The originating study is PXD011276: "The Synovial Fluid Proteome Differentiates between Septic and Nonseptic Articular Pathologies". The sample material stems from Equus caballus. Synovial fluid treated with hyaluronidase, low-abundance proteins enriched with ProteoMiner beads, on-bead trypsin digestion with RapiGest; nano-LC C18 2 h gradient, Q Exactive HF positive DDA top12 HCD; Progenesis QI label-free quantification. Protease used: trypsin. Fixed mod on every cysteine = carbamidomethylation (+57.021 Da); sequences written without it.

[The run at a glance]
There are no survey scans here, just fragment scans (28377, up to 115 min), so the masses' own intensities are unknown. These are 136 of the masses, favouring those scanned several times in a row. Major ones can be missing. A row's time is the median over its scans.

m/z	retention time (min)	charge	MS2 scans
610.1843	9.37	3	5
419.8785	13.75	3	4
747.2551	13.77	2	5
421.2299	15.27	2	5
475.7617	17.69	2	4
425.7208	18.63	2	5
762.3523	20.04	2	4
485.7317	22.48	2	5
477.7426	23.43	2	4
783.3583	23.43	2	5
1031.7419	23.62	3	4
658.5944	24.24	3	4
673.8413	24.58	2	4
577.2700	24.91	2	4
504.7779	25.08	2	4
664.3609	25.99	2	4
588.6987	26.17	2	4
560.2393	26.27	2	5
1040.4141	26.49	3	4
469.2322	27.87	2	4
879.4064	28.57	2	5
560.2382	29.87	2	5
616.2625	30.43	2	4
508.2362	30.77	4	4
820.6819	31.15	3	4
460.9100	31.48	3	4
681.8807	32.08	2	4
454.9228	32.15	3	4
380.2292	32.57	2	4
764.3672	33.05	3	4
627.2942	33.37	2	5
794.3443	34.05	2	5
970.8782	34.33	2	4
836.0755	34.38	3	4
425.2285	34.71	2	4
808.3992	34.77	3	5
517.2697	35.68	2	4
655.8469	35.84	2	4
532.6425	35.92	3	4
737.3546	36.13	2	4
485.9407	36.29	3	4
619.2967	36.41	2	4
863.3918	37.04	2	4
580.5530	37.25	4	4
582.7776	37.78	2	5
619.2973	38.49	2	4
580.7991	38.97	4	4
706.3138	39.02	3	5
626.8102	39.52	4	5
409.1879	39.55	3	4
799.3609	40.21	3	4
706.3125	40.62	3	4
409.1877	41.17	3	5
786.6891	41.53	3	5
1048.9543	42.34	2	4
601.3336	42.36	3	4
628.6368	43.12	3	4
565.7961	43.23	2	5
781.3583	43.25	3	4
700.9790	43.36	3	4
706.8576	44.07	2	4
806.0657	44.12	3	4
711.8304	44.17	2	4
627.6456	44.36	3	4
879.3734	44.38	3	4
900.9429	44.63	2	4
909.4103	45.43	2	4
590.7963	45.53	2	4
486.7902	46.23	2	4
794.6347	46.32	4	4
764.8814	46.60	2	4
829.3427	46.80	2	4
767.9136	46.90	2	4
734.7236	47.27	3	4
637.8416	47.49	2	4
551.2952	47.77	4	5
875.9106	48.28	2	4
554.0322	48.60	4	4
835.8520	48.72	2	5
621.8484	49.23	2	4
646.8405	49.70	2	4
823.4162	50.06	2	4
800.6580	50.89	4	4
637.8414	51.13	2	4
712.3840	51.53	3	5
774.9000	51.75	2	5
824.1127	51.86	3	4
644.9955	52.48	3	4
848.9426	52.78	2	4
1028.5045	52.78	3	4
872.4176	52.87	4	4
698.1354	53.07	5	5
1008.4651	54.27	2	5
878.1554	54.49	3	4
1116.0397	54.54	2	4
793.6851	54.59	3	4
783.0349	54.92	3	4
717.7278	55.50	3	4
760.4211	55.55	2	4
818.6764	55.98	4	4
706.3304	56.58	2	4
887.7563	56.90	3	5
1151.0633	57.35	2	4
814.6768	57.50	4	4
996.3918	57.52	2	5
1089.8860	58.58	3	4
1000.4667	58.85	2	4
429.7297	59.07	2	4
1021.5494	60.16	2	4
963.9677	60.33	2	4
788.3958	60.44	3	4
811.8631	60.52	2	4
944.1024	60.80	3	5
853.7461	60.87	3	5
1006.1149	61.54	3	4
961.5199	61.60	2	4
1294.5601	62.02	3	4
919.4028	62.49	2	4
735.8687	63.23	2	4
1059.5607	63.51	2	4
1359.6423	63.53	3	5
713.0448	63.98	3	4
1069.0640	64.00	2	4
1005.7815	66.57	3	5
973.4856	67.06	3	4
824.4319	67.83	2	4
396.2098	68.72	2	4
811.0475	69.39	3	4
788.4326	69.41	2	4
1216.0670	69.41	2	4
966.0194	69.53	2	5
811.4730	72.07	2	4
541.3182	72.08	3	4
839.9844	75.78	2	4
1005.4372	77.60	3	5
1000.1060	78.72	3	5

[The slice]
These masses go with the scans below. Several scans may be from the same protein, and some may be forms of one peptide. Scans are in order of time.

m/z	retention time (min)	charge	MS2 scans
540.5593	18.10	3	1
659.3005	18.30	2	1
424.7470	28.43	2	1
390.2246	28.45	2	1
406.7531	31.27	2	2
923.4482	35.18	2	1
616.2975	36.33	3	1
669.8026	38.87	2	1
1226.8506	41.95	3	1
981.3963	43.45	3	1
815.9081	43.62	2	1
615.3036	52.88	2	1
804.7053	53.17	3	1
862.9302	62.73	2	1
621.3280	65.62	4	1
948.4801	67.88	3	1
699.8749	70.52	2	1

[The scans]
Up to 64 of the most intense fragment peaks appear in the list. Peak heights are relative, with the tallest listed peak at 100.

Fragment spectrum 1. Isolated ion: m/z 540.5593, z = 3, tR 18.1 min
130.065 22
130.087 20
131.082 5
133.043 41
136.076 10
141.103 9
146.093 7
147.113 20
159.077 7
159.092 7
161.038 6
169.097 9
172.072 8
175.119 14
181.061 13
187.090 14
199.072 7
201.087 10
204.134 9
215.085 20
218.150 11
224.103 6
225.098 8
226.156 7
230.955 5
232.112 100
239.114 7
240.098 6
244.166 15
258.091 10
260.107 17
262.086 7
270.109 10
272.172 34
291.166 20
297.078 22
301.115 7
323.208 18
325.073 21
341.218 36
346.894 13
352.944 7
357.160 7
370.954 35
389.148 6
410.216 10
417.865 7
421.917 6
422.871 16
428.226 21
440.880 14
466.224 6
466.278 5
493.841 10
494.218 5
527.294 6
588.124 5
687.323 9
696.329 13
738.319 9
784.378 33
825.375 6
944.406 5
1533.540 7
Possible peptides:
1. CVESAECPCVHSGK (0.99)
Source protein: von Willebrand factor (VWF, A0A9L0R734)
Peaks accounted for: {"y1-NH3": 130.087, "a1": 133.043, "y1": 147.113, "y2": 204.134, "a2": 232.112, "b2": 260.107, "y3": 291.166, "internal PCV": 357.160, "b3": 389.148, "y4-H2O": 410.216, "y4": 428.226, "internal PCVH": 494.218, "y5": 527.294, "y6": 687.323, "y7": 784.378, "y8": 944.406}

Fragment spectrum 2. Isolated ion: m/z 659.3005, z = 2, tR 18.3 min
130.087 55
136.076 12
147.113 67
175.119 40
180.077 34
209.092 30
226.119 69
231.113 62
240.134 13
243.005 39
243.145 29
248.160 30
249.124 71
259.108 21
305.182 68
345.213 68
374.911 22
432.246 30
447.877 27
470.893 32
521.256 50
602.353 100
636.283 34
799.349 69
Possible peptides:
1. EFNKYDTDGTK (0.99)
Source protein: Actin-related protein 3B-like protein (K9K2D8)
Peaks accounted for: {"y1-NH3": 130.087, "imm. Y": 136.076, "y1": 147.113, "internal NK": 243.145, "y2": 248.160, "a2": 249.124, "b2-H2O": 259.108, "y3": 305.182, "y5": 521.256, "y6": 636.283, "y7": 799.349}

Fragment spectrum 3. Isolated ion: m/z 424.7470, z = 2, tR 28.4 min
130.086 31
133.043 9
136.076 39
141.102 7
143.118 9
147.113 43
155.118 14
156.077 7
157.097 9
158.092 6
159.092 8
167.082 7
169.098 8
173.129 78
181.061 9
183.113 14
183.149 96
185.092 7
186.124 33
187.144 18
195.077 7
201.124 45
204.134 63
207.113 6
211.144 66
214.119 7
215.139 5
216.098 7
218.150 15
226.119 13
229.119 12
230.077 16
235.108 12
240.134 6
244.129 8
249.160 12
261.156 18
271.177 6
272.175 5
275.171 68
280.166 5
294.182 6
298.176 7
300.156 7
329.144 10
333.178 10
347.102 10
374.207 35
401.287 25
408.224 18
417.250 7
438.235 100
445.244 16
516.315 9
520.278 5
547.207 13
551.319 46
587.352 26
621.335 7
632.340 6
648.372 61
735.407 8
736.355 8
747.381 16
Possible peptides:
1. LSPLYAGK (0.99)
Source protein: von Willebrand factor (VWF, A0A9L0R734)
Peaks accounted for: {"y1-NH3": 130.086, "imm. Y": 136.076, "y1": 147.113, "internal SP-CO": 157.097, "internal SP-H2O": 167.082, "a2": 173.129, "b2-H2O": 183.113, "internal PL-CO": 183.149, "internal SP": 185.092, "y2-H2O": 186.124, "b2": 201.124, "y2": 204.134, "internal YA-CO": 207.113, "internal PL": 211.144, "internal YA": 235.108, "y3": 275.171, "b3-H2O": 280.166, "b3": 298.176, "internal PLY": 374.207, "y4": 438.235, "internal PLYA": 445.244, "y5": 551.319, "y6": 648.372, "y7": 735.407}

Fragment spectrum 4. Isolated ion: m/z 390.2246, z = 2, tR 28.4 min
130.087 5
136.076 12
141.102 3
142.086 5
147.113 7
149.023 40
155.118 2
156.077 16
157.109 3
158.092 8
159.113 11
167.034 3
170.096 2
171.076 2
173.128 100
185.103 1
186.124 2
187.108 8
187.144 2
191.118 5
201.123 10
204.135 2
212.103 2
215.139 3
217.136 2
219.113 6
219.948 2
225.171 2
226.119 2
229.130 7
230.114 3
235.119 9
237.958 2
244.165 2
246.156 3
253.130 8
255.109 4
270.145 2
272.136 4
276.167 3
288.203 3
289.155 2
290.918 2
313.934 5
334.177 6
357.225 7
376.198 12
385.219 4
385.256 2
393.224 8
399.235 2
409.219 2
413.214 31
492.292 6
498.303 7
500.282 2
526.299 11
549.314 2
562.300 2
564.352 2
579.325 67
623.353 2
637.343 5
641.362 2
Possible peptides:
1. TVSVFAR (0.95)
Source protein: von Willebrand factor (VWF, A0A9L0R734)
Peaks accounted for: {"y1-H2O": 157.109, "y1-NH3": 158.092, "internal VS-CO": 159.113, "a2": 173.128, "internal VS": 187.108, "internal FA-CO": 191.118, "b2": 201.123, "internal FA": 219.113, "y2-NH3": 229.130, "y2": 246.156, "b3-H2O": 270.145, "internal SVF": 334.177, "y3-NH3": 376.198, "y3": 393.224, "y4": 492.292, "y5-NH3": 562.300, "y5": 579.325}

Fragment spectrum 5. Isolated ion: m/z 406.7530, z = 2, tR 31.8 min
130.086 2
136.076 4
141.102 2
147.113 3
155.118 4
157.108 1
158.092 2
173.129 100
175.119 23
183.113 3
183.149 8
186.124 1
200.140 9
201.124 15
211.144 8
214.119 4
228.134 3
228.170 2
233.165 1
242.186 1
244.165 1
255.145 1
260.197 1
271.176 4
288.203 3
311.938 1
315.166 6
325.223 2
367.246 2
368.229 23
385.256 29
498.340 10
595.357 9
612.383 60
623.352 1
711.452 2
Possible peptides:
1. TVNIPLR (0.99)
Source protein: Adiponectin A (C1QB, F7BUV8)
Peaks accounted for: {"y1-H2O": 157.108, "y1-NH3": 158.092, "a2": 173.129, "y1": 175.119, "b2-H2O": 183.113, "internal IP-CO": 183.149, "internal VN-CO": 186.124, "internal NI-CO": 200.140, "b2": 201.124, "internal IP": 211.144, "internal VN": 214.119, "internal NI": 228.134, "y2-NH3": 271.176, "y2": 288.203, "b3": 315.166, "y3-H2O": 367.246, "y3-NH3": 368.229, "y3": 385.256, "y4": 498.340, "y5-NH3": 595.357, "y5": 612.383, "y6": 711.452}

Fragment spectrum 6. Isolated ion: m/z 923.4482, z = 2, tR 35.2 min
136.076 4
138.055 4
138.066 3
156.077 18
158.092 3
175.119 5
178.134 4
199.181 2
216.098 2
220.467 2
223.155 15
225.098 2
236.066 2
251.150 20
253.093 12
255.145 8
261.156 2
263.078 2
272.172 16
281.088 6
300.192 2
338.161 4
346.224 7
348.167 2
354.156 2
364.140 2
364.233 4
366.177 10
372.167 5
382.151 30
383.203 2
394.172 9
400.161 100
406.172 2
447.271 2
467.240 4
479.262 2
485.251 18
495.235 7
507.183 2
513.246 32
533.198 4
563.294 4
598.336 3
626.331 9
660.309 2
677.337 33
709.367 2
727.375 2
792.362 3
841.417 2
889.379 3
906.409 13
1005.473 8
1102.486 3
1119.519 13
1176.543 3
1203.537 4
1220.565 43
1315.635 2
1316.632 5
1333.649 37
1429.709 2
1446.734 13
Possible peptides:
1. FDHLITNVNDNYQPR (0.99)
Source protein: Adiponectin A (C1QB, F7BUV8)
Peaks accounted for: {"imm. Y": 136.076, "y1-NH3": 158.092, "y1": 175.119, "internal TN": 216.098, "internal HL-CO": 223.155, "internal DH-CO": 225.098, "internal HL": 251.150, "internal DH": 253.093, "y2-NH3": 255.145, "y2": 272.172, "internal HLI": 364.233, "internal DHL": 366.177, "a3": 372.167, "b3-H2O": 382.151, "y3-NH3": 383.203, "b3": 400.161, "internal NYQ": 406.172, "internal DHLI": 479.262, "a4": 485.251, "b4-H2O": 495.235, "internal NDNY": 507.183, "b4": 513.246, "y4": 563.294, "a5": 598.336, "b5": 626.331, "y5-NH3": 660.309, "y5": 677.337, "b6-H2O": 709.367, "b6": 727.375, "y6": 792.362, "b7": 841.417, "y7-NH3": 889.379, "y7": 906.409, "y8": 1005.473, "y9-NH3": 1102.486, "y9": 1119.519, "y10-NH3": 1203.537, "y10": 1220.565, "y11-H2O": 1315.635, "y11-NH3": 1316.632, "y11": 1333.649, "y12-NH3": 1429.709, "y12": 1446.734}

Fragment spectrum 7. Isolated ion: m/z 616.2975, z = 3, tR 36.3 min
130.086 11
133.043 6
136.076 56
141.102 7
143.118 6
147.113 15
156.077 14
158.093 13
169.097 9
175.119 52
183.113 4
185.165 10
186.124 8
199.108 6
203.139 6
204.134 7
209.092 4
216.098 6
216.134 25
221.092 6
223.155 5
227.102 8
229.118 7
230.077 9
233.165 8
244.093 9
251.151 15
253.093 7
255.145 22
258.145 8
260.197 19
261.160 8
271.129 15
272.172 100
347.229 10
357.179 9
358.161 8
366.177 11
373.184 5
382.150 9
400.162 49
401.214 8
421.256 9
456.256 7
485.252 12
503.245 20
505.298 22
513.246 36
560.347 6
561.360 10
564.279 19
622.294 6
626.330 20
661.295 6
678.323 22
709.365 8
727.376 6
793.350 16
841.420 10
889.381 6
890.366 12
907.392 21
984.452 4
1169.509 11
Relative to scan 6, the neutral mass is about 0.99 Da heavier. Recurring here: that scan's b3, b4, b5, b6, b7, y1 and y2. Moved by the same mass: that scan's y4 to 564.279, y5 to 678.323, y6 to 793.350, y7 to 907.392.
Possible peptides:
1. FDHLITNVNDNYQ(deam)PR (0.99)
Source protein: Adiponectin A (C1QB, F7BUV8)
Peaks accounted for: {"imm. Y": 136.076, "y1-NH3": 158.093, "y1": 175.119, "internal Q(deam)P-CO": 199.108, "internal TN": 216.098, "internal HL-CO": 223.155, "internal Q(deam)P": 227.102, "internal ND": 230.077, "internal HL": 251.151, "internal DH": 253.093, "y2-NH3": 255.145, "y2": 272.172, "internal DHL": 366.177, "b3-H2O": 382.150, "b3": 400.162, "y3": 401.214, "a4": 485.252, "b4": 513.246, "y4": 564.279, "b5": 626.330, "y5-NH3": 661.295, "y5": 678.323, "b6-H2O": 709.365, "b6": 727.376, "y6": 793.350, "b7": 841.420, "y7-H2O": 889.381, "y7-NH3": 890.366, "y7": 907.392}

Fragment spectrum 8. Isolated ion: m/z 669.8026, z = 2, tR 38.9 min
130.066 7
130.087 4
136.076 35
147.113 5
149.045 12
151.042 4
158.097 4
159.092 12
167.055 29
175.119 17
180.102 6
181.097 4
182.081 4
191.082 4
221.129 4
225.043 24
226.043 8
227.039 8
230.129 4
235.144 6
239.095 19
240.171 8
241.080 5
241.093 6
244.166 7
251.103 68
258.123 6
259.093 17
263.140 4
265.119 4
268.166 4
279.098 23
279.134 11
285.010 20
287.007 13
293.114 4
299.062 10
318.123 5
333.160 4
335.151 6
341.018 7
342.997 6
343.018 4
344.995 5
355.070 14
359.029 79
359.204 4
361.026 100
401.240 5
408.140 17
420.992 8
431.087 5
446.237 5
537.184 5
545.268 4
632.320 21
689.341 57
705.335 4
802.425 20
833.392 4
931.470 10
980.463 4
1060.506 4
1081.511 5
Possible peptides:
1. DYEEIGPSICR (0.99)
Source protein: Actin-related protein 3B-like protein (K9K2D8)
Peaks accounted for: {"imm. Y": 136.076, "y1": 175.119, "a2": 251.103, "internal IGP": 268.166, "b2": 279.098, "y2-NH3": 318.123, "y2": 335.151, "b3": 408.140, "b4": 537.184, "y5": 632.320, "y6": 689.341, "y7": 802.425, "y8": 931.470, "y9": 1060.506}

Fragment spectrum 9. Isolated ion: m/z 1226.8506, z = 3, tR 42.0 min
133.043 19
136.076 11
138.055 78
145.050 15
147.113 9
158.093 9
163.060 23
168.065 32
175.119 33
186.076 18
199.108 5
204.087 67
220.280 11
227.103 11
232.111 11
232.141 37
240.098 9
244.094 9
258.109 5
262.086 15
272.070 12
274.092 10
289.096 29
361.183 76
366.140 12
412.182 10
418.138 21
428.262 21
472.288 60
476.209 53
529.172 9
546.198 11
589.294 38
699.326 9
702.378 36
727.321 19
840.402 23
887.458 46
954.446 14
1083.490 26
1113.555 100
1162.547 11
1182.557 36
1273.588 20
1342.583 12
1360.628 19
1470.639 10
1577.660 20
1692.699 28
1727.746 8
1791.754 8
Possible peptides:
1. TCQSLHINEVCQEQCVDGCSCPEGQLLDEGR (0.99)
Source protein: von Willebrand factor (VWF, A0A9L0R734)
Peaks accounted for: {"imm. C(cam)": 133.043, "y1-NH3": 158.093, "y1": 175.119, "internal PE-CO": 199.108, "internal PE": 227.103, "y2": 232.141, "internal QE-H2O": 240.098, "internal NE": 244.094, "internal QE": 258.109, "b2": 262.086, "internal CQ": 289.096, "y3": 361.183, "internal PEGQ": 412.182, "internal CQE": 418.138, "y4": 476.209, "internal CQEQ": 546.198, "y5": 589.294, "a6": 699.326, "y6": 702.378, "b6": 727.321, "b7": 840.402, "y8": 887.458, "b8": 954.446, "b9": 1083.490, "y10": 1113.555, "b10": 1182.557, "y11": 1273.588, "b11": 1342.583, "y12": 1360.628, "b12": 1470.639, "y14": 1577.660, "y15": 1692.699, "b14": 1727.746, "y16": 1791.754}

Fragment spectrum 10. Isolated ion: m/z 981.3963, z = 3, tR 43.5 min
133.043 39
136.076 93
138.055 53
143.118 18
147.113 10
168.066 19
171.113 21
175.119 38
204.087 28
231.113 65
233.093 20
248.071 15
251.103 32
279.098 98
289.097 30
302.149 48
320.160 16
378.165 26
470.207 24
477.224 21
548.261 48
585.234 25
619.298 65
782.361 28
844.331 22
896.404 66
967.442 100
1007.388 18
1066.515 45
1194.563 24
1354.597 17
Possible peptides:
1. YDVCSCSDGRDCLCGAVANYAAACAR (0.90)
Source protein: von Willebrand factor (VWF, A0A9L0R734)
Peaks accounted for: {"imm. C(cam)": 133.043, "imm. Y": 136.076, "internal AV-CO": 143.118, "internal AV": 171.113, "y1": 175.119, "internal CS": 248.071, "a2": 251.103, "b2": 279.098, "internal CGA": 289.097, "b3": 378.165, "y4": 477.224, "y5": 548.261, "y6": 619.298, "y7": 782.361, "y8": 896.404, "y9": 967.442, "y10": 1066.515, "y12": 1194.563, "y13": 1354.597}
Likely also present: FTAVEDQYYCVDCYK (2+, m/z 980.91): y1 147.113, b3 320.160, y3 470.207, y4 585.234, y6 844.331

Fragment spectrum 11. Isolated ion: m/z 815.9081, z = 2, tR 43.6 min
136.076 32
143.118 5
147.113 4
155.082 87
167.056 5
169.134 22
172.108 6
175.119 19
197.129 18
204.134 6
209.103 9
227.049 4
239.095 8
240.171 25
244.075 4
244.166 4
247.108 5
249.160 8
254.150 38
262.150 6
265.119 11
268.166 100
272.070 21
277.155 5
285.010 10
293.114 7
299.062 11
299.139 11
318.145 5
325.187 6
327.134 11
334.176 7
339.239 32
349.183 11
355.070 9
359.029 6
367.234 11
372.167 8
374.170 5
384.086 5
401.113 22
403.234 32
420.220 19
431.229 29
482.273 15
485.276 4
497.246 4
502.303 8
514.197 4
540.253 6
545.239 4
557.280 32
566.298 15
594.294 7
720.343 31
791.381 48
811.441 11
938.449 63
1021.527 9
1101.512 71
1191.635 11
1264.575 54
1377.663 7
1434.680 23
Possible peptides:
1. VPGLYYFAYHASSR (0.99)
Source protein: Adiponectin A (C1QB, F7BUV8)
Peaks accounted for: {"imm. Y": 136.076, "internal PG": 155.082, "a2": 169.134, "y1": 175.119, "b2": 197.129, "internal HA": 209.103, "internal LY-CO": 249.160, "b3": 254.150, "y2": 262.150, "internal PGL": 268.166, "internal LY": 277.155, "internal YY-CO": 299.139, "internal YY": 327.134, "internal GLY": 334.176, "a4": 339.239, "y3": 349.183, "b4": 367.234, "internal AYH": 372.167, "y4": 420.220, "internal PGLY": 431.229, "y5-NH3": 540.253, "internal YYFA": 545.239, "y5": 557.280, "internal PGLYY": 594.294, "y6": 720.343, "y7": 791.381, "y8": 938.449, "y9": 1101.512, "y10": 1264.575, "y11": 1377.663, "y12": 1434.680}

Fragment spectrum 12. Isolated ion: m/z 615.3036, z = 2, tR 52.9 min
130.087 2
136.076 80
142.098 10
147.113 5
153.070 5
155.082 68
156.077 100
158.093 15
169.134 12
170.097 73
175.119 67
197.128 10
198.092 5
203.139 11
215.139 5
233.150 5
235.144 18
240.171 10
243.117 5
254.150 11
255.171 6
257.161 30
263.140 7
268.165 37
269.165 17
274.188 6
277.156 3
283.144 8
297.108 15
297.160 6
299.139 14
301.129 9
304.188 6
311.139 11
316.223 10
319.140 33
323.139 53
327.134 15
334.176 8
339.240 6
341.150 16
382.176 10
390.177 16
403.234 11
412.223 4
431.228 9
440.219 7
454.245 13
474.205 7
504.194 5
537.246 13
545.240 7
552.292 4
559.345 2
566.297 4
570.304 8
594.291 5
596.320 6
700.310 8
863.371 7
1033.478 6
Against scan 11, the neutral mass is about 401.21 Da lighter. The peaks in common include that scan's b2 and b3. Shifted by that mass: that scan's y6 to 319.140 (y2 here), y7 to 390.177 (y3 here), y8 to 537.246 (y4 here), y9 to 700.310 (y5 here), y10 to 863.371 (y6 here).
Possible peptides:
1. VPGLYYFAYH (0.99)
Source protein: Adiponectin A (C1QB, F7BUV8)
Peaks accounted for: {"imm. Y": 136.076, "y1": 156.077, "a2": 169.134, "b2": 197.128, "b3": 254.150, "internal PGL": 268.165, "y2-H2O": 301.129, "y2": 319.140, "internal GLY": 334.176, "internal YFA": 382.176, "y3": 390.177, "internal PGLY": 431.228, "internal LYY": 440.219, "internal YYF": 474.205, "y4": 537.246, "internal YYFA": 545.240, "internal PGLYY": 594.291, "y5": 700.310, "y6": 863.371, "y8": 1033.478}

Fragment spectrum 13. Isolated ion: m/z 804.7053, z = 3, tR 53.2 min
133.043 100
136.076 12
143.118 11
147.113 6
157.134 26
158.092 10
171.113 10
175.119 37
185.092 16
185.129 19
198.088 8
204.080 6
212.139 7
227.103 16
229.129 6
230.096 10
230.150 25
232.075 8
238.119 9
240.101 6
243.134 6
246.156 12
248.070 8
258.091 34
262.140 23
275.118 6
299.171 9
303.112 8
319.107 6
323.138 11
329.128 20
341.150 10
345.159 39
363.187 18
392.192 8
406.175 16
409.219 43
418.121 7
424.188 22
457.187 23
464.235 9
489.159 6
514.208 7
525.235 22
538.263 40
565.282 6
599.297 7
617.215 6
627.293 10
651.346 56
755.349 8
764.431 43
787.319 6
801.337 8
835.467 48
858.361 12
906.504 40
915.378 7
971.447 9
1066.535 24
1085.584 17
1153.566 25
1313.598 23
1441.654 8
Possible peptides:
1. ALCPCAQGLQCSCAALLEYAR (0.99)
Source protein: von Willebrand factor (VWF, A0A9L0R734)
Peaks accounted for: {"imm. C(cam)": 133.043, "imm. Y": 136.076, "internal GL-CO": 143.118, "a2": 157.134, "y1-NH3": 158.092, "internal GL": 171.113, "y1": 175.119, "b2": 185.129, "internal CA-CO": 204.080, "y2-NH3": 229.129, "internal CP-CO": 230.096, "internal CA": 232.075, "internal LE": 243.134, "y2": 246.156, "internal CS": 248.070, "internal CP": 258.091, "internal QGL": 299.171, "internal CAA": 303.112, "internal SCA": 319.107, "internal PCA": 329.128, "b3": 345.159, "y3-NH3": 392.192, "y3": 409.219, "internal CPC": 418.121, "internal PCAQ": 457.187, "internal CPCA": 489.159, "internal PCAQG": 514.208, "y4": 538.263, "internal PCAQGL": 627.293, "y5": 651.346, "y6": 764.431, "b7": 801.337, "y7": 835.467, "b8": 858.361, "y8": 906.504, "b9": 971.447, "y9": 1066.535, "y10": 1153.566, "y11": 1313.598, "y12": 1441.654}

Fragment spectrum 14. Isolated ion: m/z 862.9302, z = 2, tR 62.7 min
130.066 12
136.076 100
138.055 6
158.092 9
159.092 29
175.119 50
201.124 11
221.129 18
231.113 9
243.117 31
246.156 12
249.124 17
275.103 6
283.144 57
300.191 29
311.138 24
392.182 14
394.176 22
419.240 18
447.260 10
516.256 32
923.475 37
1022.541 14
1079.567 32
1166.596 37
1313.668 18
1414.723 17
Possible peptides:
1. YFTFSGVCQYLLAR (0.99)
Source protein: von Willebrand factor (VWF, A0A9L0R734)
Peaks accounted for: {"imm. Y": 136.076, "y1-NH3": 158.092, "y1": 175.119, "internal FT-CO": 221.129, "internal FT-H2O": 231.113, "y2": 246.156, "internal FT": 249.124, "a2": 283.144, "b2": 311.138, "b3-H2O": 394.176, "y7": 923.475, "y8": 1022.541, "y9": 1079.567, "y10": 1166.596, "y11": 1313.668, "y12": 1414.723}

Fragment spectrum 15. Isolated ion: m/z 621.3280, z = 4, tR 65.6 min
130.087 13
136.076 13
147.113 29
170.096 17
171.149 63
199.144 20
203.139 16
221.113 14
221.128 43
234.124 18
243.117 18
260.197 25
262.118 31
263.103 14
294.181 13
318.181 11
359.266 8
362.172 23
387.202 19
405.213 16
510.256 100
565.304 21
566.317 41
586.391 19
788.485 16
Possible peptides:
1. VVTFCDFVHNTFQVTTGGIVLK (0.90)
Source protein: Adiponectin A (C1QB, F7BUV8)
Peaks accounted for: {"y1-NH3": 130.087, "y1": 147.113, "a2": 171.149, "b2": 199.144, "y2": 260.197, "y3": 359.266, "internal DFV": 362.172, "y6": 586.391, "y8": 788.485}

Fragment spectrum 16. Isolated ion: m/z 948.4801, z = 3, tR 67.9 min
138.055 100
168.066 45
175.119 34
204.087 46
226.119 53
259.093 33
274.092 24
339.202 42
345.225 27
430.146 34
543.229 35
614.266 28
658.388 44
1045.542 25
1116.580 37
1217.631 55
Possible peptides:
1. EGTDSSQGIPQLVSNITACQVIAEAVR (0.60)
Source protein: T-complex protein 1 subunit eta (CCT7, A0A9L0R3C5), if the peptide is right
Peaks accounted for: {"y1": 175.119, "internal IPQ": 339.202, "y3": 345.225, "y6": 658.388, "y9": 1045.542, "y10": 1116.580, "y11": 1217.631}

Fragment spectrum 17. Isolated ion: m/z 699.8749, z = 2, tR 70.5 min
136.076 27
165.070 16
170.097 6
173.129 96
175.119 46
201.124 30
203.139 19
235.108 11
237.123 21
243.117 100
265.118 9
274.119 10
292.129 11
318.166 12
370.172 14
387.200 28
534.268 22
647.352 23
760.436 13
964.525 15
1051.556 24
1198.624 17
Possible peptides:
1. SIFSGFLLFPDR (0.99)
Source protein: Adiponectin A (C1QB, F7BUV8)
Peaks accounted for: {"a2": 173.129, "y1": 175.119, "b2": 201.124, "internal FS": 235.108, "internal FSG-H2O": 274.119, "internal FSG": 292.129, "y3-NH3": 370.172, "y3": 387.200, "y4": 534.268, "y5": 647.352, "y6": 760.436, "y8": 964.525, "y9": 1051.556, "y10": 1198.624}

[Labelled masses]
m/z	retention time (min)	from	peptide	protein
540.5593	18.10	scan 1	CVESAECPCVHSGK	VWF
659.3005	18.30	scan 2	EFNKYDTDGTK	Actin-related protein 3B-like protein (K9K2D8)
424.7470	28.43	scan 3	LSPLYAGK	VWF
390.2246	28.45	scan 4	TVSVFAR	VWF
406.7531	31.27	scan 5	TVNIPLR	C1QB
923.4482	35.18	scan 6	FDHLITNVNDNYQPR	C1QB
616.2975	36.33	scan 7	FDHLITNVNDNYQ(deam)PR	C1QB
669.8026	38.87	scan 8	DYEEIGPSICR	Actin-related protein 3B-like protein (K9K2D8)
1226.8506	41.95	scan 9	TCQSLHINEVCQEQCVDGCSCPEGQLLDEGR	VWF
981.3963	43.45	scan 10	YDVCSCSDGRDCLCGAVANYAAACAR	VWF
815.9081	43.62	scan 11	VPGLYYFAYHASSR	C1QB
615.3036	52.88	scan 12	VPGLYYFAYH	C1QB
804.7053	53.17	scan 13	ALCPCAQGLQCSCAALLEYAR	VWF
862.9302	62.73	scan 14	YFTFSGVCQYLLAR	VWF
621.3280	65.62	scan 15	VVTFCDFVHNTFQVTTGGIVLK	C1QB
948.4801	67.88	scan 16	EGTDSSQGIPQLVSNITACQVIAEAVR (uncertain)	CCT7, if the peptide is right
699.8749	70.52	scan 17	SIFSGFLLFPDR	C1QB

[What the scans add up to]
- Scans 1, 3, 4, 9, 10, 13 and 14: 7 peptides of von Willebrand factor (VWF, A0A9L0R734). These scans cover residues 345-351, 368-388, 426-470, 518-531, 627-634 and 725-750 of its 2928 residues.
- Scans 2 and 8: 2 peptides of Actin-related protein 3B-like protein (K9K2D8). These scans cover residues 222-232 and 380-390 of its 399 residues.
- Scans 5, 6, 7, 11, 12, 15 and 17: 6 peptides of Adiponectin A (C1QB, F7BUV8). These scans cover residues 128-134, 141-155, 163-176, 193-214 and 239-250 of its 252 residues.